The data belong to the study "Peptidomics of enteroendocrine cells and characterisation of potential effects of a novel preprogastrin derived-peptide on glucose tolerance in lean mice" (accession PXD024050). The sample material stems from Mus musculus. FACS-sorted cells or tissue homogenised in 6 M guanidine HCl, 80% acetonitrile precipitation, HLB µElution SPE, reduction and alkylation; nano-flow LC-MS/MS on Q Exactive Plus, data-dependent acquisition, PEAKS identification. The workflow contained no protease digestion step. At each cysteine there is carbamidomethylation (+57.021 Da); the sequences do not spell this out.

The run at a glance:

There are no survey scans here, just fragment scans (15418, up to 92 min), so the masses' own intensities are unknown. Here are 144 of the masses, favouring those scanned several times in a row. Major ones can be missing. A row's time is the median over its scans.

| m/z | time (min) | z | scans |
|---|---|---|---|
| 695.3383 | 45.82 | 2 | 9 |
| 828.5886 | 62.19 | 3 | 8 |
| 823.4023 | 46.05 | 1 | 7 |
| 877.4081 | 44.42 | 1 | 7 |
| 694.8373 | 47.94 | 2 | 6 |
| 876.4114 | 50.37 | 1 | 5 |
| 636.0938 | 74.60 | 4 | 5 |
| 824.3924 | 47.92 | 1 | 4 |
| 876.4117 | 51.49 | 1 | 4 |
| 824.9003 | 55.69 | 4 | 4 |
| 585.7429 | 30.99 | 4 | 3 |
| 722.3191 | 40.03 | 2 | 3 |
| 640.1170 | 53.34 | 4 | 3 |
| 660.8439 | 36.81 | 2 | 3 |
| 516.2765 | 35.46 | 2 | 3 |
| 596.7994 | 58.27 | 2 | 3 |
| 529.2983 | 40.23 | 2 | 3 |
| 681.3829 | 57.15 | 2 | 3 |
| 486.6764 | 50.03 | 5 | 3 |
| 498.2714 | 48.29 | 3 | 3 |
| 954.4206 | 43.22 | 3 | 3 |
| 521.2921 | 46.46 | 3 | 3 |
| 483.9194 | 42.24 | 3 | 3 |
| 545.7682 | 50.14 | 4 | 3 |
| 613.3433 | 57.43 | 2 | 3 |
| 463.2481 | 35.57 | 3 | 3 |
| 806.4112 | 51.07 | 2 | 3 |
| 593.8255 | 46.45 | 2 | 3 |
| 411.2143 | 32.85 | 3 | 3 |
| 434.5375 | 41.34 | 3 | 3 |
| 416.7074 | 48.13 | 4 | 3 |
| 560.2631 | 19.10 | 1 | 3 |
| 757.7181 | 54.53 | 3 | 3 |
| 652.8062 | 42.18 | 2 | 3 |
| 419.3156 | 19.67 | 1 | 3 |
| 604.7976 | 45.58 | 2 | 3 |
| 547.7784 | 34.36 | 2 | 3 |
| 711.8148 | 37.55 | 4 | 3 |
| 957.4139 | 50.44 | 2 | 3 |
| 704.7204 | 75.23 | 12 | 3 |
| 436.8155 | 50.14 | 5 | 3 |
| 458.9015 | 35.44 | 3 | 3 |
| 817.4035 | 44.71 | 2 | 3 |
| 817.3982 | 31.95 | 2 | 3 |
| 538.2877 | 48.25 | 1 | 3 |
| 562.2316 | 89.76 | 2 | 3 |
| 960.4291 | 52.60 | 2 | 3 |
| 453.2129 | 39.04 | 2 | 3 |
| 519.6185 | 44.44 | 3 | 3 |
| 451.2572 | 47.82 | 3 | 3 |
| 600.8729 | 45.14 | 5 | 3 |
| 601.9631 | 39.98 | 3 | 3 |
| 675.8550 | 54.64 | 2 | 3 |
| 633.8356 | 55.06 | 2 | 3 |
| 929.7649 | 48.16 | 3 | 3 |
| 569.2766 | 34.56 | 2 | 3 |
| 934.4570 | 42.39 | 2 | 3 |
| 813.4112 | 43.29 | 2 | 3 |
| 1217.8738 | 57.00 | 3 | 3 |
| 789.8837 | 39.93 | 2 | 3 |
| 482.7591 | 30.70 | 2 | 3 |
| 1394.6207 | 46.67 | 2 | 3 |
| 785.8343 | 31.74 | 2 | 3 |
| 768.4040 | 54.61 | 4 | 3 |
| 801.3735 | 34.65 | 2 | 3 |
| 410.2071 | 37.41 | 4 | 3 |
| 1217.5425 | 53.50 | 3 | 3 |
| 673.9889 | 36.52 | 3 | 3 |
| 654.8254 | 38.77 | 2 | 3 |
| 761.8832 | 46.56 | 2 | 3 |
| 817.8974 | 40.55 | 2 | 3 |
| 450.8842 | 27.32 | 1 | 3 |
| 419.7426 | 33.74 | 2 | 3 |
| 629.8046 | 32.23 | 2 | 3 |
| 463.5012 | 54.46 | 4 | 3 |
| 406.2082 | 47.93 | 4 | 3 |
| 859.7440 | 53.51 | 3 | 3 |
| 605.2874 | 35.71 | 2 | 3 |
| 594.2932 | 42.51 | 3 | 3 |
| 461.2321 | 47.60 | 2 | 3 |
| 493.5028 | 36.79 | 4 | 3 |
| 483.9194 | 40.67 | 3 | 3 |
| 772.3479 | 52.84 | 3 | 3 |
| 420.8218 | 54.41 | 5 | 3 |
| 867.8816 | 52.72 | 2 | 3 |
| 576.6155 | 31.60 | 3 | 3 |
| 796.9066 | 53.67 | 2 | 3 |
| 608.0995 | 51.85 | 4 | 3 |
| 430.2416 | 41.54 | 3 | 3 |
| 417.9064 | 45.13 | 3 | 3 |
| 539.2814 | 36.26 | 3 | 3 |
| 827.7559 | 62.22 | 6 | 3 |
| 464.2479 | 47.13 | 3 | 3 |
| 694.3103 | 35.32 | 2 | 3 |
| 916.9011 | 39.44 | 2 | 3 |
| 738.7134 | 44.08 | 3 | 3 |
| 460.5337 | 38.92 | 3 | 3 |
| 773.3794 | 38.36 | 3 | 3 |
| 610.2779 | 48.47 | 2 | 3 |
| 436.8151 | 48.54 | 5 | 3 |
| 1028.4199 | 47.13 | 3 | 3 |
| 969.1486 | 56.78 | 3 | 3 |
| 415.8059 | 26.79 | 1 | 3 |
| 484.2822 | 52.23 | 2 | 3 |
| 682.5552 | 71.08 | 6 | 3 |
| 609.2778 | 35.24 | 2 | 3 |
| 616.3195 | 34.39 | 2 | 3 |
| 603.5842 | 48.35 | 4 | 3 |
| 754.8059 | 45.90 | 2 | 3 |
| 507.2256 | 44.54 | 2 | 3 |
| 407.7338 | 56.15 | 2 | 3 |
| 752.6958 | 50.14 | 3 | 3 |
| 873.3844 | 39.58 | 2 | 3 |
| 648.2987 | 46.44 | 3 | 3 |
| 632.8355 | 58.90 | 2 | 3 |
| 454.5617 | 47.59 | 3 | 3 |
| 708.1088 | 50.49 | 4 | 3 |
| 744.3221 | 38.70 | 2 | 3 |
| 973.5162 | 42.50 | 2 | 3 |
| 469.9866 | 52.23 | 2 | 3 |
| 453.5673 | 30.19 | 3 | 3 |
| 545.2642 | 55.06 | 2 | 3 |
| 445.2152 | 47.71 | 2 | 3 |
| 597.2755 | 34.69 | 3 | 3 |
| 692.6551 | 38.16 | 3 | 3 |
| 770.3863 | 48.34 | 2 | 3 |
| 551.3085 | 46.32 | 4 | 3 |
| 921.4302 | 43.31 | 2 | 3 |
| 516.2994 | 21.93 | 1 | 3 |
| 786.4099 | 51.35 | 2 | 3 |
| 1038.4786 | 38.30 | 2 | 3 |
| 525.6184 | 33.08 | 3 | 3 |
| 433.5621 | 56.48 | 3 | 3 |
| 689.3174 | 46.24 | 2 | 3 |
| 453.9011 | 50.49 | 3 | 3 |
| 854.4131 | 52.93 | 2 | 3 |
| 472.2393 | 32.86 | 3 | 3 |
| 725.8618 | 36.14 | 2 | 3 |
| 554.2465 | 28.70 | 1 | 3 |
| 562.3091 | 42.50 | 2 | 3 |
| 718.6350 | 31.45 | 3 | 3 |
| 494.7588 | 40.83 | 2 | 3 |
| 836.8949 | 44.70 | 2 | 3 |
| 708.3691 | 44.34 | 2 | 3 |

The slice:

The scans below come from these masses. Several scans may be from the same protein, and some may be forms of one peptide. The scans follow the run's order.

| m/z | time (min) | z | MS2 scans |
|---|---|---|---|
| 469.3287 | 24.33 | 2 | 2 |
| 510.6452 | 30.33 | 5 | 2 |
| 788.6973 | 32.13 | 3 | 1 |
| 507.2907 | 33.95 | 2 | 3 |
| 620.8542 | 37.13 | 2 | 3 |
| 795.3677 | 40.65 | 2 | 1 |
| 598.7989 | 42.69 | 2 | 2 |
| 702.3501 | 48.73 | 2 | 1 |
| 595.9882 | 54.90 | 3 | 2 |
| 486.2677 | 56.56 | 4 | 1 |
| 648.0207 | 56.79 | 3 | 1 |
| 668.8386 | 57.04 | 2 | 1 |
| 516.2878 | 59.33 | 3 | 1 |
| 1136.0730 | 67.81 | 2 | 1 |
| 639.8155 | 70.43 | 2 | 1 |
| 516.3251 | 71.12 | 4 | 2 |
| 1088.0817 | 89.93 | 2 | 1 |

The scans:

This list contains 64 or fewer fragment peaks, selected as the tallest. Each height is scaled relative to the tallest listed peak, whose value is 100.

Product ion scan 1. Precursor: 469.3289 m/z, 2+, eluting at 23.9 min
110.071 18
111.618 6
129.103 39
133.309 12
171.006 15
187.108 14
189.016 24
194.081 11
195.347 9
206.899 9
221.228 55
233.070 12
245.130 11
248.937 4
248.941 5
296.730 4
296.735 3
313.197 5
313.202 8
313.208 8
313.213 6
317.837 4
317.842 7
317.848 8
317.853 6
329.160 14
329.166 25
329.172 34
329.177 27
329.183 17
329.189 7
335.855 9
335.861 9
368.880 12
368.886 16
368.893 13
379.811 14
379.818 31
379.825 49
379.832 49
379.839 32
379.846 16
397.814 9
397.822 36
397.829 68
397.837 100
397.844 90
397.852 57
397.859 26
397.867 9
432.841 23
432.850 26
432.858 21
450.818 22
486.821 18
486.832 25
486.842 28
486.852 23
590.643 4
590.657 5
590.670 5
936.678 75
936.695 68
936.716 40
Putative peptide: unidentified

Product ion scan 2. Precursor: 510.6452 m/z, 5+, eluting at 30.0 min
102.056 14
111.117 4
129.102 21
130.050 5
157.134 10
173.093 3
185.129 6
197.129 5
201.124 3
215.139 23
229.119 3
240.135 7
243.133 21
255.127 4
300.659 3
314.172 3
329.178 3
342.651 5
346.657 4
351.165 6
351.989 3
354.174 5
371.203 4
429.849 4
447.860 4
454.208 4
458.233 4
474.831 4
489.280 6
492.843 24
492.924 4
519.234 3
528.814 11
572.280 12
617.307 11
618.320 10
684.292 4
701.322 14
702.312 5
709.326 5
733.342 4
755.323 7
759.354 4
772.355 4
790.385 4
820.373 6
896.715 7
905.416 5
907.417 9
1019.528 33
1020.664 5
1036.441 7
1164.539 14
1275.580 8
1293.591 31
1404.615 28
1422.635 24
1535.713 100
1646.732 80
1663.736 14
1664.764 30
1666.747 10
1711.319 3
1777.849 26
Putative peptide: KGGQSNEALELEEKESSDEERGK (prob. 0.99)
Source protein: Small integral membrane protein 24 (Smim24, Q0VG18)
Ions assigned: 102.06 (imm(E)); 129.10 (y1-H2O+); 157.13 (int(AL-CO)); 185.13 (int(AL)); 215.14 (int(LE-CO)); 243.13 (int(LE)); 300.66 (y5-H2O++); 314.17 (int(EAL)); 342.65 (b7-NH3++); 351.17 (b7++); 354.17 (b4-NH3+); 371.20 (b4+); 454.21 (y8++); 458.23 (b5+); 489.28 (y4+); 572.28 (b6+); 618.32 (y5+); 684.29 (b7-NH3+); 701.32 (b7+); 733.34 (y6+); 755.32 (b8-NH3+); 759.35 (y13-H2O++); 772.36 (b8+); 820.37 (y7+); 907.42 (y8+); 1036.44 (y9+); 1164.54 (y10+); 1275.58 (y11-H2O+); 1293.59 (y11+); 1404.62 (y12-H2O+); 1422.64 (y12+); 1535.71 (y13+); 1646.73 (y14-H2O+); 1664.76 (y14+); 1777.85 (y15+)

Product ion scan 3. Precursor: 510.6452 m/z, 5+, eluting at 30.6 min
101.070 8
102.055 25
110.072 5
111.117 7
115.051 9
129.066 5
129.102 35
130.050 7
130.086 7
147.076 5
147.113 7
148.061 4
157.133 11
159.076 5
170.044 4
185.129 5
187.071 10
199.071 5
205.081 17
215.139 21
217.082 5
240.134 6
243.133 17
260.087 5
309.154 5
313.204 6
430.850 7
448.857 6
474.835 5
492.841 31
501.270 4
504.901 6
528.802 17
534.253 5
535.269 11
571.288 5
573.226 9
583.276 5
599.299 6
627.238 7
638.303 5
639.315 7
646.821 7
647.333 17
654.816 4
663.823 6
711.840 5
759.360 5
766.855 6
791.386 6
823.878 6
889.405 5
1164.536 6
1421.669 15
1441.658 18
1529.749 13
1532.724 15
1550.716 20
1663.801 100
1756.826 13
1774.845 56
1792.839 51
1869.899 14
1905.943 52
Putative peptide: GGQSNEALELEEKESSDEERGKK (prob. 0.90)
Source protein: Small integral membrane protein 24 (Smim24, Q0VG18)
Ions assigned: 101.07 (imm(Q)); 102.06 (imm(E)); 115.05 (b2+); 129.10 (y1-H2O+); 130.09 (y1-NH3+); 147.11 (y1+); 157.13 (int(AL-CO)); 185.13 (int(AL)); 199.07 (int(ES-H2O)); 215.14 (int(LE-CO)); 217.08 (int(ES)); 243.13 (int(LE)); 573.23 (b6+); 627.24 (b7-NH3+); 638.30 (y11-NH3++); 646.82 (y11++); 766.86 (y13-H2O++); 823.88 (y14-NH3++); 1164.54 (y10+); 1421.67 (y12+); 1532.72 (y13-H2O+); 1550.72 (y13+); 1663.80 (y14+); 1774.85 (y15-H2O+); 1792.84 (y15+); 1905.94 (y16+)

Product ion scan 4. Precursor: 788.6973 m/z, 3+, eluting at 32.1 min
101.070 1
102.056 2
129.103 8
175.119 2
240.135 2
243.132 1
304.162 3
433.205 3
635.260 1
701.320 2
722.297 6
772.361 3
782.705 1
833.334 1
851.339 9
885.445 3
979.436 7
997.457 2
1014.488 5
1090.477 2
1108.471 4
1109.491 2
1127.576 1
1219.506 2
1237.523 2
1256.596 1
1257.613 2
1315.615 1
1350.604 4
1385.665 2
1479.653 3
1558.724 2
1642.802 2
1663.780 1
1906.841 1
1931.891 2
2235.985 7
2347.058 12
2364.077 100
Compared with scan 2, this peptide measures about 185.12 Da lighter. Recurring here: scan 2's b7+ and b8+. Moved by the same mass: scan 2's y4+ to 304.16 (y2+ here), y5+ to 433.21 (y3+ here), y7+ to 635.26 (y5+ here), y8+ to 722.30 (y6+ here), y9+ to 851.34 (y7+ here).
Putative peptide: KGGQSNEALELEEKESSDEER (prob. 0.99)
Source protein: Small integral membrane protein 24 (Smim24, Q0VG18)
Ions assigned: 101.07 (imm(Q)); 102.06 (imm(E)); 175.12 (y1+); 304.16 (y2+); 433.21 (y3+); 635.26 (y5+); 701.32 (b7+); 722.30 (y6+); 772.36 (b8+); 782.71 (parent-H2O+++); 833.33 (y7-H2O+); 851.34 (y7+); 885.45 (b9+); 979.44 (y8+); 997.46 (y17++); 1014.49 (b10+); 1090.48 (y9-H2O+); 1108.47 (y9+); 1109.49 (y20-H2O++); 1127.58 (b11+); 1219.51 (y10-H2O+); 1237.52 (y10+); 1350.60 (y11+); 1385.67 (b13+); 1479.65 (y12+); 1642.80 (b15+); 1663.78 (y14+); 1906.84 (y16+); 1931.89 (b18+); 2235.99 (y20+); 2364.08 (parent+)

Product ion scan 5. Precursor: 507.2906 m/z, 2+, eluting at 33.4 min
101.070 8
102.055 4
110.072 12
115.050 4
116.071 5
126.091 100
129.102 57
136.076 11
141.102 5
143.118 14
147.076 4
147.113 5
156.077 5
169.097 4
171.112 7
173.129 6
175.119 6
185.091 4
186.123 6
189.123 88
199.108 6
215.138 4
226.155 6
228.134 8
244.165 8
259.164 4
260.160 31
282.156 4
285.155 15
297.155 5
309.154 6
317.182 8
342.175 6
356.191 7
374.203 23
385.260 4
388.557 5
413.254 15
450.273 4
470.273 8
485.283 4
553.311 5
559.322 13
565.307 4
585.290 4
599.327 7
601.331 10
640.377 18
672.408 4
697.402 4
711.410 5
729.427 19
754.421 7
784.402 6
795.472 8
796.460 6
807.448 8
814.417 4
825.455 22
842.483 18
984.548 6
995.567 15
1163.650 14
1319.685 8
Putative peptide: NVAKGAVQGGL (prob. 0.95)
Source protein: Perilipin-4 (Plin4, O88492)
Ions assigned: 101.07 (imm(Q)); 171.11 (y2-H2O+); 186.12 (a2+); 189.12 (y2+); 228.13 (y3-H2O+); 285.16 (b3+); 342.18 (int(VQGG)); 356.19 (y4-H2O+); 374.20 (y4+); 413.25 (b4+); 450.27 (y10++); 470.27 (b5+); 601.33 (y7+); 640.38 (b7+); 729.43 (y8+); 807.45 (b9-H2O+); 825.46 (b9+)

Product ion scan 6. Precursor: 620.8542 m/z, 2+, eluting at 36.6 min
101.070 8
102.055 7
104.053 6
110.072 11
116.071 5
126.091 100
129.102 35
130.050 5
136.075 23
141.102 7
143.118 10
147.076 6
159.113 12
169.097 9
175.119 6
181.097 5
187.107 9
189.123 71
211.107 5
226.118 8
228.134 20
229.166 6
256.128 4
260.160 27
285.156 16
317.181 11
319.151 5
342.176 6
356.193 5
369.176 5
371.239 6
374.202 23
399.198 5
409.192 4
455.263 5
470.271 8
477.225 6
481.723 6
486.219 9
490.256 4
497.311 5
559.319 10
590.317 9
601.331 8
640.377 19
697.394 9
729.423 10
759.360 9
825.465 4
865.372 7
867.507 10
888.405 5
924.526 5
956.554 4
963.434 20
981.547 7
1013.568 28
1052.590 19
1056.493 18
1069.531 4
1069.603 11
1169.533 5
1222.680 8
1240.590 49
Against scan 5, the neutral mass is about 227.13 Da heavier. Recurring here: scan 5's y2+, y4+, y7+ and y8+. Moved by the same mass: that scan's b4+ to 640.38 (b7+ here), b5+ to 697.39 (b8+ here), b7+ to 867.51 (b10+ here), b9+ to 1052.59 (b12+ here).
Putative peptide: GAVNVAKGAVQGGL (prob. 0.80) or GAVNVAKGAVGQGL (prob. 0.15)
These differ by one swap of neighbours.
Source protein: Perilipin-4 (Plin4, O88492), if the peptide is right
Ions assigned, assuming the first: 101.07 (a2+); 189.12 (y2+); 228.13 (b3+); 285.16 (int(AVN)); 342.18 (b4+); 356.19 (y4-H2O+); 374.20 (y4+); 601.33 (y7+); 640.38 (b7+); 697.39 (b8+); 729.42 (y8+); 867.51 (b10+); 1013.57 (y11+); 1052.59 (b12+)

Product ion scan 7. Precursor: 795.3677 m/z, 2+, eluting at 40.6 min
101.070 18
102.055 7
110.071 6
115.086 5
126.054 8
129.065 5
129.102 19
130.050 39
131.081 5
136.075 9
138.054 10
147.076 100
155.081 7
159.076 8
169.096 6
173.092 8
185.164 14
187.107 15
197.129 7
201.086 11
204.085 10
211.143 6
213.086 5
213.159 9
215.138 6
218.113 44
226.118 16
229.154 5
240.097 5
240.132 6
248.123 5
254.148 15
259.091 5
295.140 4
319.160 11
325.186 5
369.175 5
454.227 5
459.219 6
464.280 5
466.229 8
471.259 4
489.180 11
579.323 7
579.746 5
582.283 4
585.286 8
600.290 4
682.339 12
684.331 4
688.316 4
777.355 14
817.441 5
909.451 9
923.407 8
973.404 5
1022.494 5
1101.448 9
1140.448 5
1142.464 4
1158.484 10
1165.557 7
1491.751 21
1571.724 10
Putative peptide: VLSGQDDEEQGLTAQ (prob. 0.99)
Source protein: Vesicle transport protein SFT2A (Sft2d1, Q5SSN7)
Ions assigned: 101.07 (imm(Q)); 102.06 (imm(E)); 129.07 (y1-H2O+); 130.05 (y1-NH3+); 147.08 (y1+); 185.16 (a2+); 201.09 (y2-NH3+); 213.16 (b2+); 218.11 (y2+); 319.16 (y3+); 471.26 (y5-H2O+); 582.28 (b6-H2O+); 600.29 (b6+); 973.40 (b9+); 1158.48 (b11+)

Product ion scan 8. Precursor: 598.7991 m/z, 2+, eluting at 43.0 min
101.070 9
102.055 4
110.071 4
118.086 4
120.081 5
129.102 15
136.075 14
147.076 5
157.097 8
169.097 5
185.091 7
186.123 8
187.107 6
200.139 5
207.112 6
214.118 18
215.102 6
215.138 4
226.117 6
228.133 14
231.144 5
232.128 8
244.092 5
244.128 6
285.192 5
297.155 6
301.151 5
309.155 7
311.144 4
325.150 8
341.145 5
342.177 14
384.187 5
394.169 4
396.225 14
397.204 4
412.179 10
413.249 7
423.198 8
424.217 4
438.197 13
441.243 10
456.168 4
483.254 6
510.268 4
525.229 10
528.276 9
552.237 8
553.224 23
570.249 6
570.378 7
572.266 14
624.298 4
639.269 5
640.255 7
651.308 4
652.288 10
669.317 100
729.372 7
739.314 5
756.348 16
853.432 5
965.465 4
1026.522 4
Putative peptide: GGVQVSPPNENV (prob. 0.99)
Source protein: Pancreatic alpha-amylase 2a5 (Amy2a5, P00688)
Ions assigned: 101.07 (imm(Q)); 102.06 (imm(E)); 118.09 (y1+); 129.10 (int(GV-CO)); 157.10 (int(GV)); 169.10 (int(VS-H2O)); 185.09 (int(SP)); 186.12 (a3+); 187.11 (int(VS)); 200.14 (int(VQ-CO)); 214.12 (b3+); 215.10 (y2-NH3+); 228.13 (int(VQ)); 232.13 (y2+); 244.09 (int(NE)); 309.16 (int(PPN)); 325.15 (b4-NH3+); 341.15 (int(PNE)); 342.18 (b4+); 413.25 (a5+); 424.22 (b5-NH3+); 438.20 (int(PPNE)); 441.24 (b5+); 510.27 (b6-H2O+); 528.28 (b6+); 552.24 (int(PPNEN)); 572.27 (y5+); 651.31 (y6-H2O+); 652.29 (y6-NH3+); 669.32 (y6+); 739.31 (y7-NH3+); 756.35 (y7+); 965.47 (b10+)

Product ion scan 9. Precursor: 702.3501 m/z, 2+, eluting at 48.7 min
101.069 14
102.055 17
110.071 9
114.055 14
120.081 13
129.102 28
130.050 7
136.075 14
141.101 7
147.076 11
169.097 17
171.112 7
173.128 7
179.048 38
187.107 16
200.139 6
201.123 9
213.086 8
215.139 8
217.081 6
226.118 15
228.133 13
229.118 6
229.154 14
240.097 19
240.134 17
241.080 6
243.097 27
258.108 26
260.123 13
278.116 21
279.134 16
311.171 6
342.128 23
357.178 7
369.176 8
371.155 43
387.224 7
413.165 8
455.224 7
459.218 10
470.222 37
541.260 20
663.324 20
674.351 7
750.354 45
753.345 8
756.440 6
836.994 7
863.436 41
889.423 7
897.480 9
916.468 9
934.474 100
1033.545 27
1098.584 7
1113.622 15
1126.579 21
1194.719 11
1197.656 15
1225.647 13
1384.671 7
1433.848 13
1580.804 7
Putative peptide: (ac)-AEQVALSRTQVC (prob. 0.99)
Source protein: Glucose-6-phosphate 1-dehydrogenase X (G6pdx, Q00612)
Ions assigned: 101.07 (imm(Q)); 102.06 (imm(E)); 114.06 (b1+); 171.11 (int(VA)); 173.13 (int(LS-CO)); 179.05 (y1+); 200.14 (int(QV-CO)); 201.12 (int(LS)); 228.13 (int(QV)); 240.10 (int(EQ-H2O)); 243.10 (b2+); 258.11 (int(EQ)); 278.12 (y2+); 357.18 (int(EQV)); 371.16 (b3+); 470.22 (b4+); 541.26 (b5+); 663.32 (y5+); 750.35 (y6+); 863.44 (y7+); 897.48 (b8+); 916.47 (y8-H2O+); 934.47 (y8+); 1033.55 (y9+); 1098.58 (a10+); 1126.58 (b10+); 1197.66 (a11+); 1225.65 (b11+)

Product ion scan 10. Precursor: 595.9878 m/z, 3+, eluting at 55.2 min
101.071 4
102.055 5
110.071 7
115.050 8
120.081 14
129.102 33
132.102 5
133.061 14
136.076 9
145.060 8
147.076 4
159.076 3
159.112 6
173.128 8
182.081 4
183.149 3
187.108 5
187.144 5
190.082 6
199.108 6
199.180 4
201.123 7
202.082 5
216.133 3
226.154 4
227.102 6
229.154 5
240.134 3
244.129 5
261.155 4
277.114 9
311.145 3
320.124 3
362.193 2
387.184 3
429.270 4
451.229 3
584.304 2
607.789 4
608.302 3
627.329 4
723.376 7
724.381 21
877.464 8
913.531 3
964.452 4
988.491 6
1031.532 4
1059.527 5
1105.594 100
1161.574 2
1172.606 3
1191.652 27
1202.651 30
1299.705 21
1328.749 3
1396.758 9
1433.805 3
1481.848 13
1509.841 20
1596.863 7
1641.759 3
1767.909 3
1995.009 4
Putative peptide: KEEPPSLRPAPPPISGGG (prob. 0.90)
Source protein: Fibrinogen beta chain (Fgb, Q8K0E8)
Ions assigned: 102.06 (imm(E)); 115.05 (y2-H2O+); 133.06 (y2+); 145.06 (int(SG)); 173.13 (int(SL-CO)); 190.08 (y3+); 199.11 (int(EP-CO)); 201.12 (int(SL)); 202.08 (int(SGG)); 227.10 (int(EP)); 240.13 (b2-H2O+); 277.11 (y4+); 387.18 (b3+); 584.30 (y7+); 1105.59 (b10+); 1202.65 (b11+); 1299.71 (b12+); 1396.76 (b13+); 1481.85 (a14+); 1509.84 (b14+); 1596.86 (b15+)

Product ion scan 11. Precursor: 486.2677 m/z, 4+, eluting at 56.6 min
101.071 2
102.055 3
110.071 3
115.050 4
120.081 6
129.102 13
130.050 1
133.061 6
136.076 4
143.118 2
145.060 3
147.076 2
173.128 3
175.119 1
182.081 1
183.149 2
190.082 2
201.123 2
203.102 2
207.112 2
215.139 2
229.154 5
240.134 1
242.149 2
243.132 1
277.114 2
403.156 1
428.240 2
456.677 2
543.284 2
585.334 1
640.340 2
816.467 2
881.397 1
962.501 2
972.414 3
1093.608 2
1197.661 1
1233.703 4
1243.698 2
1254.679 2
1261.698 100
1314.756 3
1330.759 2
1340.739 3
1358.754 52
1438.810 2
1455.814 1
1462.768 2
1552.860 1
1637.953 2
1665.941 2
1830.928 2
Relative to scan 10, this peptide measures about 156.10 Da heavier. Recurring here: that scan's y2+, y3+ and y4+. Moved by the same mass: scan 10's b3+ to 543.28 (b4+ here), b10+ to 1261.70 (b11+ here), b11+ to 1358.75 (b12+ here), b12+ to 1455.81 (b13+ here), b13+ to 1552.86 (b14+ here).
Putative peptide: RKEEPPSLRPAPPPISGGG (prob. 0.99)
Source protein: Fibrinogen beta chain (Fgb, Q8K0E8)
Ions assigned: 102.06 (imm(E)); 115.05 (y2-H2O+); 133.06 (y2+); 145.06 (int(SG)); 173.13 (int(SL-CO)); 190.08 (y3+); 201.12 (int(SL)); 277.11 (y4+); 543.28 (b4+); 640.34 (b5+); 1093.61 (b9+); 1233.70 (a11+); 1243.70 (b11-H2O+); 1261.70 (b11+); 1330.76 (a12+); 1340.74 (b12-H2O+); 1358.75 (b12+); 1455.81 (b13+); 1552.86 (b14+); 1637.95 (a15+); 1665.94 (b15+)

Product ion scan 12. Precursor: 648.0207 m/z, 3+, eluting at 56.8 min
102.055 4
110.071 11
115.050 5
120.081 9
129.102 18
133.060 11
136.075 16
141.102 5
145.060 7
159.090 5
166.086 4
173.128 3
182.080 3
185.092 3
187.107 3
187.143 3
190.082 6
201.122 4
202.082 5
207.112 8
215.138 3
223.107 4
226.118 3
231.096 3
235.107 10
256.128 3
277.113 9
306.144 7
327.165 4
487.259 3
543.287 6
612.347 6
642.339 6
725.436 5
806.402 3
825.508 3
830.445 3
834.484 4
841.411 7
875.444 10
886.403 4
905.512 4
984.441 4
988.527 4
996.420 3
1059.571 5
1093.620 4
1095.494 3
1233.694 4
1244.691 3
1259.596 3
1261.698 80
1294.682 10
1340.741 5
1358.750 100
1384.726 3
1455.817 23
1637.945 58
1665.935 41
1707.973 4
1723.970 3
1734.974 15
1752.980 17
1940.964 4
Same neutral mass as scan 11, at another charge and at about the same time. Shared peaks include that scan's b9+, b11+, b12+, b13+, b15+, y2+, y3+ and y4+.
Putative peptide: RKEEPPSLRPAPPPISGGG (prob. 0.90)
Source protein: Fibrinogen beta chain (Fgb, Q8K0E8)
Ions assigned: 102.06 (imm(E)); 115.05 (y2-H2O+); 133.06 (y2+); 145.06 (int(SG)); 173.13 (int(SL-CO)); 185.09 (int(PS)); 190.08 (y3+); 201.12 (int(SL)); 202.08 (int(SGG)); 277.11 (y4+); 543.29 (b4+); 642.34 (parent-NH3+++); 806.40 (b7-H2O+); 905.51 (b17++); 988.53 (y11-NH3+); 1093.62 (b9+); 1261.70 (b11+); 1340.74 (b12-H2O+); 1358.75 (b12+); 1455.82 (b13+); 1637.95 (a15+); 1665.94 (b15+); 1734.97 (b16-H2O+); 1752.98 (b16+)

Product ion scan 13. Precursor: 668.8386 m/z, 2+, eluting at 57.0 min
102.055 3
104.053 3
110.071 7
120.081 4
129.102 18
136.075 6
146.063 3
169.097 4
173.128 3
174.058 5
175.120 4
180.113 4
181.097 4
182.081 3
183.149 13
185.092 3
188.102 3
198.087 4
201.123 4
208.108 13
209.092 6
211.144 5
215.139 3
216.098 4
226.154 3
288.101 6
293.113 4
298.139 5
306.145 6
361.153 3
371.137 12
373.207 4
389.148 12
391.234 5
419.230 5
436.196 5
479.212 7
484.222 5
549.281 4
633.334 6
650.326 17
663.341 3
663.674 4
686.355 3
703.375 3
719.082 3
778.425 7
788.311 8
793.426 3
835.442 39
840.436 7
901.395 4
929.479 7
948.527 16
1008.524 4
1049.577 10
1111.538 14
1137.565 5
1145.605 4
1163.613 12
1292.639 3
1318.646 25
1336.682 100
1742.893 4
Putative peptide: (ac)-MNTLGKTITCR (prob. 0.99)
Source protein: Alcohol dehydrogenase 6A (class V) (Adh6a, E9Q5Z6)
Ions assigned: 104.05 (imm(M)); 146.06 (a1+); 174.06 (b1+); 175.12 (y1+); 288.10 (b2+); 361.15 (a3+); 371.14 (b3-H2O+); 389.15 (b3+); 436.20 (y3+); 484.22 (b4-H2O+); 549.28 (y4+); 650.33 (y5+); 778.43 (y6+); 835.44 (y7+); 948.53 (y8+); 1049.58 (y9+); 1145.61 (y10-H2O+); 1163.61 (y10+)

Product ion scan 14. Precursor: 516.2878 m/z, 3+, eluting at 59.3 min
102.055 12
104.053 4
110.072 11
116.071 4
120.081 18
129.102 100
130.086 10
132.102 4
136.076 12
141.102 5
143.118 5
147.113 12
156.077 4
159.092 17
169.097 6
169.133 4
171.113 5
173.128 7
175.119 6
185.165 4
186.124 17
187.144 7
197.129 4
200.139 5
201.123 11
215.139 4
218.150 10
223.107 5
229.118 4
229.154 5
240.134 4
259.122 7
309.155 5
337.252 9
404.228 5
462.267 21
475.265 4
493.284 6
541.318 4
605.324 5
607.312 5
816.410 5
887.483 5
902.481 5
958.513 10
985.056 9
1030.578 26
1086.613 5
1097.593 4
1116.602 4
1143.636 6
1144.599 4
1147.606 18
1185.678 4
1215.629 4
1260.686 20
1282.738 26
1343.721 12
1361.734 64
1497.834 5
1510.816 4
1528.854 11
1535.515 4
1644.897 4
Putative peptide: GKTITCRAAIAWAK (prob. 0.99)
Source protein: Alcohol dehydrogenase 6A (class V) (Adh6a, E9Q5Z6)
Ions assigned: 129.10 (y1-H2O+); 130.09 (y1-NH3+); 147.11 (y1+); 159.09 (imm(W)); 169.10 (b2-NH3+); 186.12 (b2+); 200.14 (y2-H2O+); 201.12 (y2-NH3+); 218.15 (y2+); 404.23 (y3+); 475.27 (y4+); 1143.64 (b11+); 1147.61 (y10+); 1260.69 (y11+); 1343.72 (y12-H2O+); 1361.73 (y12+)

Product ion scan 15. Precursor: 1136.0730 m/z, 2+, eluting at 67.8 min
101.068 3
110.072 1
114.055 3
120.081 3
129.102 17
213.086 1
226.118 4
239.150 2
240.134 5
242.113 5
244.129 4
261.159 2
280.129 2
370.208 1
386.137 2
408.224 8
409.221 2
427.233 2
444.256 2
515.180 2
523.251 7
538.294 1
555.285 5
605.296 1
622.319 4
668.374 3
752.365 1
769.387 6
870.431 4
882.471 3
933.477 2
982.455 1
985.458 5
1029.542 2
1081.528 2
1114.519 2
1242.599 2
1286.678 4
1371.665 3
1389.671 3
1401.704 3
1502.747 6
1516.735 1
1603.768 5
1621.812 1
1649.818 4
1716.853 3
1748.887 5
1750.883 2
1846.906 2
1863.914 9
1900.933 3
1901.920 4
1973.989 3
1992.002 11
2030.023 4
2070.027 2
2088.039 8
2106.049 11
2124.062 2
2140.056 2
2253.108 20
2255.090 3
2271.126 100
Putative peptide: (ac)-AQKGQLSDDEKFLFVDKNF (prob. 0.99)
Source protein: Myosin-11 (Myh11, O08638)
Ions assigned: 114.06 (b1+); 120.08 (imm(F)); 242.11 (b2+); 244.13 (int(DK)); 261.16 (int(FL)); 280.13 (y2+); 370.21 (b3+); 408.22 (y3+); 409.22 (b4-H2O+); 427.23 (b4+); 523.25 (y4+); 555.29 (b5+); 605.30 (y5-NH3+); 622.32 (y5+); 668.37 (b6+); 752.37 (y6-NH3+); 769.39 (y6+); 870.43 (b8+); 882.47 (y7+); 985.46 (b9+); 1029.54 (y8+); 1242.60 (b11+); 1286.68 (y10+); 1371.67 (b12-H2O+); 1389.67 (b12+); 1401.70 (y11+); 1502.75 (b13+); 1516.74 (y12+); 1603.77 (y13+); 1649.82 (b14+); 1716.85 (y14+); 1748.89 (b15+); 1863.91 (b16+); 1901.92 (y16+); 1973.99 (b17-H2O+); 1992.00 (b17+); 2030.02 (y17+); 2088.04 (b18-H2O+); 2106.05 (b18+); 2140.06 (y18-H2O+); 2271.13 (parent+)

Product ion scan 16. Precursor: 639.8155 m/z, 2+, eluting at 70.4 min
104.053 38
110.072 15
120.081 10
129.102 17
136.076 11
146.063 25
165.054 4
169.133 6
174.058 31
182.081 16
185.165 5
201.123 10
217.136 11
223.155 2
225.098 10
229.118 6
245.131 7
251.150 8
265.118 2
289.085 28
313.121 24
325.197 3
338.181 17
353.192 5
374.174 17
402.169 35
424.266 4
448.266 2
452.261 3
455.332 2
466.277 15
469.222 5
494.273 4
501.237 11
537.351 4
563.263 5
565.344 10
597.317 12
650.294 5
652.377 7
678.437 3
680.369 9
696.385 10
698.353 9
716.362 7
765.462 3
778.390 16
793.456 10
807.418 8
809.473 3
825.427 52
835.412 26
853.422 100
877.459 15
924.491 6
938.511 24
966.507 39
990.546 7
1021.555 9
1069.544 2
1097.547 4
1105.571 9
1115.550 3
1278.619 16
Putative peptide: unassigned

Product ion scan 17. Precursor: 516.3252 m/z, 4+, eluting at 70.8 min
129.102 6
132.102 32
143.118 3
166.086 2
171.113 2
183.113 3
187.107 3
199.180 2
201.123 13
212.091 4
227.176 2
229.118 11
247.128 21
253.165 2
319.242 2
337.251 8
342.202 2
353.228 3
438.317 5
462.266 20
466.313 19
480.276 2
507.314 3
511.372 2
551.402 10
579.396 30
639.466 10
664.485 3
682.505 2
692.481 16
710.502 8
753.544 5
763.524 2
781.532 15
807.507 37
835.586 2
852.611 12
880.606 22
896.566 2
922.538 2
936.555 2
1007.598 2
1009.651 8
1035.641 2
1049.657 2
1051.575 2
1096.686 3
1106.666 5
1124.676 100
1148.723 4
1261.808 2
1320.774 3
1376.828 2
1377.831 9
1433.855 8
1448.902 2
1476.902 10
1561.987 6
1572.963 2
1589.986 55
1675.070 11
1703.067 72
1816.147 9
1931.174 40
Putative peptide: LRKIKAAVEDPRVLLLDL (prob. 0.99)
Source protein: Dihydrolipoyllysine-residue succinyltransferase component of 2-oxoglutarate dehydrogenase complex, mitochondrial (Dlst, Q9D2G2)
Ions assigned: 132.10 (y1+); 143.12 (int(AV-CO)); 171.11 (int(AV)); 199.18 (int(LL-CO)); 227.18 (int(LL)); 229.12 (y2-H2O+); 247.13 (y2+); 253.17 (b2-NH3+); 342.20 (y3-H2O+); 353.23 (int(PRV)); 466.31 (int(PRVL)); 511.37 (b4+); 579.40 (int(PRVLL)); 639.47 (b5+); 682.51 (a6+); 692.48 (int(PRVLLL)); 710.50 (b6+); 753.54 (a7+); 763.52 (b7-H2O+); 781.53 (b7+); 852.61 (a8+); 880.61 (b8+); 1009.65 (b9+); 1096.69 (a10+); 1106.67 (b10-H2O+); 1124.68 (b10+); 1377.83 (b12+); 1448.90 (a13+); 1476.90 (b13+); 1561.99 (a14+); 1572.96 (b14-NH3+); 1589.99 (b14+); 1675.07 (a15+); 1703.07 (b15+); 1816.15 (b16+); 1931.17 (b17+)

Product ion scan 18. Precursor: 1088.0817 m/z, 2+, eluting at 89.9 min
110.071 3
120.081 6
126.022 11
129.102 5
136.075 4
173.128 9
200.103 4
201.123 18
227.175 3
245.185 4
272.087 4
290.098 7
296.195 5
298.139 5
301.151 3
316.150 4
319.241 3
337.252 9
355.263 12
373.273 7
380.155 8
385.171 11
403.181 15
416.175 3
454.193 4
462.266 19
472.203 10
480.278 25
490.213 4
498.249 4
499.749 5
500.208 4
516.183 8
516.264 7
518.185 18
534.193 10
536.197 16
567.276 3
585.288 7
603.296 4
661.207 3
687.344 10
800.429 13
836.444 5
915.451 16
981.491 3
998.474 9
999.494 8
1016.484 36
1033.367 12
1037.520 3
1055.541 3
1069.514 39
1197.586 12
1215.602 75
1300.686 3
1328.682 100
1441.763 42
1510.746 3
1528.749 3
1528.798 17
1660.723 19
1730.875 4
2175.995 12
Putative peptide: (ac)-AEHPPLLDTAQILSSDISLL (prob. 0.99)
Source protein: Fibronectin type-III domain-containing protein 3A (Fndc3a, Q8BX90)
Ions assigned: 110.07 (imm(H)); 173.13 (int(LS-CO)); 200.10 (int(AQ)); 201.12 (int(LS)); 227.18 (y2-H2O+); 245.19 (y2+); 272.09 (int(SSD-H2O)); 290.10 (int(SSD)); 298.14 (int(SDI-H2O)); 301.15 (int(TAQ)); 316.15 (int(SDI)); 380.16 (b3+); 403.18 (int(LSSD)); 416.18 (int(DTAQ)); 687.34 (b6+); 800.43 (b7+); 915.45 (b8+); 1197.59 (b11-H2O+); 1215.60 (b11+); 1300.69 (a12+); 1328.68 (b12+); 1441.76 (b13+); 1528.80 (b14+)

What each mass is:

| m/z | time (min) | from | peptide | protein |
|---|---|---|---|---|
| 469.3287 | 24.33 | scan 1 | not assigned | - |
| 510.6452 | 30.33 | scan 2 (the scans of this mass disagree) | KGGQSNEALELEEKESSDEERGK | Smim24 |
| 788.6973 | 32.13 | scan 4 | KGGQSNEALELEEKESSDEER | Smim24 |
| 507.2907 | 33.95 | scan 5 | NVAKGAVQGGL | Plin4 |
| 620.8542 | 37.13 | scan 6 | GAVNVAKGAVQGGL (uncertain) | Plin4, if the peptide is right |
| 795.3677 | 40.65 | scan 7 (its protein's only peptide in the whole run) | VLSGQDDEEQGLTAQ | Sft2d1 (rests on one peptide) |
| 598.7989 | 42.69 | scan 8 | GGVQVSPPNENV | Amy2a5 |
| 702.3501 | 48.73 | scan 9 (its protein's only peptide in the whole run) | (ac)-AEQVALSRTQVC | G6pdx (rests on one peptide) |
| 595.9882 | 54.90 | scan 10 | KEEPPSLRPAPPPISGGG | Fgb |
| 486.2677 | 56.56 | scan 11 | RKEEPPSLRPAPPPISGGG | Fgb |
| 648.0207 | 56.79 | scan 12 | RKEEPPSLRPAPPPISGGG | Fgb |
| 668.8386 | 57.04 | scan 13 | (ac)-MNTLGKTITCR | Adh6a |
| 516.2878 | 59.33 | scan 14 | GKTITCRAAIAWAK | Adh6a |
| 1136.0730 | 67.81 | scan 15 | (ac)-AQKGQLSDDEKFLFVDKNF | Myh11 |
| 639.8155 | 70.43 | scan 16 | not assigned | - |
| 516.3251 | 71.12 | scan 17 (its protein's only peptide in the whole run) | LRKIKAAVEDPRVLLLDL | Dlst (rests on one peptide) |
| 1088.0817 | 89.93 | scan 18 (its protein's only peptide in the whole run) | (ac)-AEHPPLLDTAQILSSDISLL | Fndc3a (rests on one peptide) |

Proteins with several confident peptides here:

- Scans 2, 3 and 4: 3 peptides of Small integral membrane protein 24 (Smim24, Q0VG18). These scans cover residues 94-117 of its 120 residues.
- Scans 10, 11 and 12: 2 peptides of Fibrinogen beta chain (Fgb, Q8K0E8). These scans cover residues 42-60 of its 481 residues.
- Scans 13 and 14: 2 peptides of Alcohol dehydrogenase 6A (class V) (Adh6a, E9Q5Z6). These scans cover residues 1-18 of its 375 residues.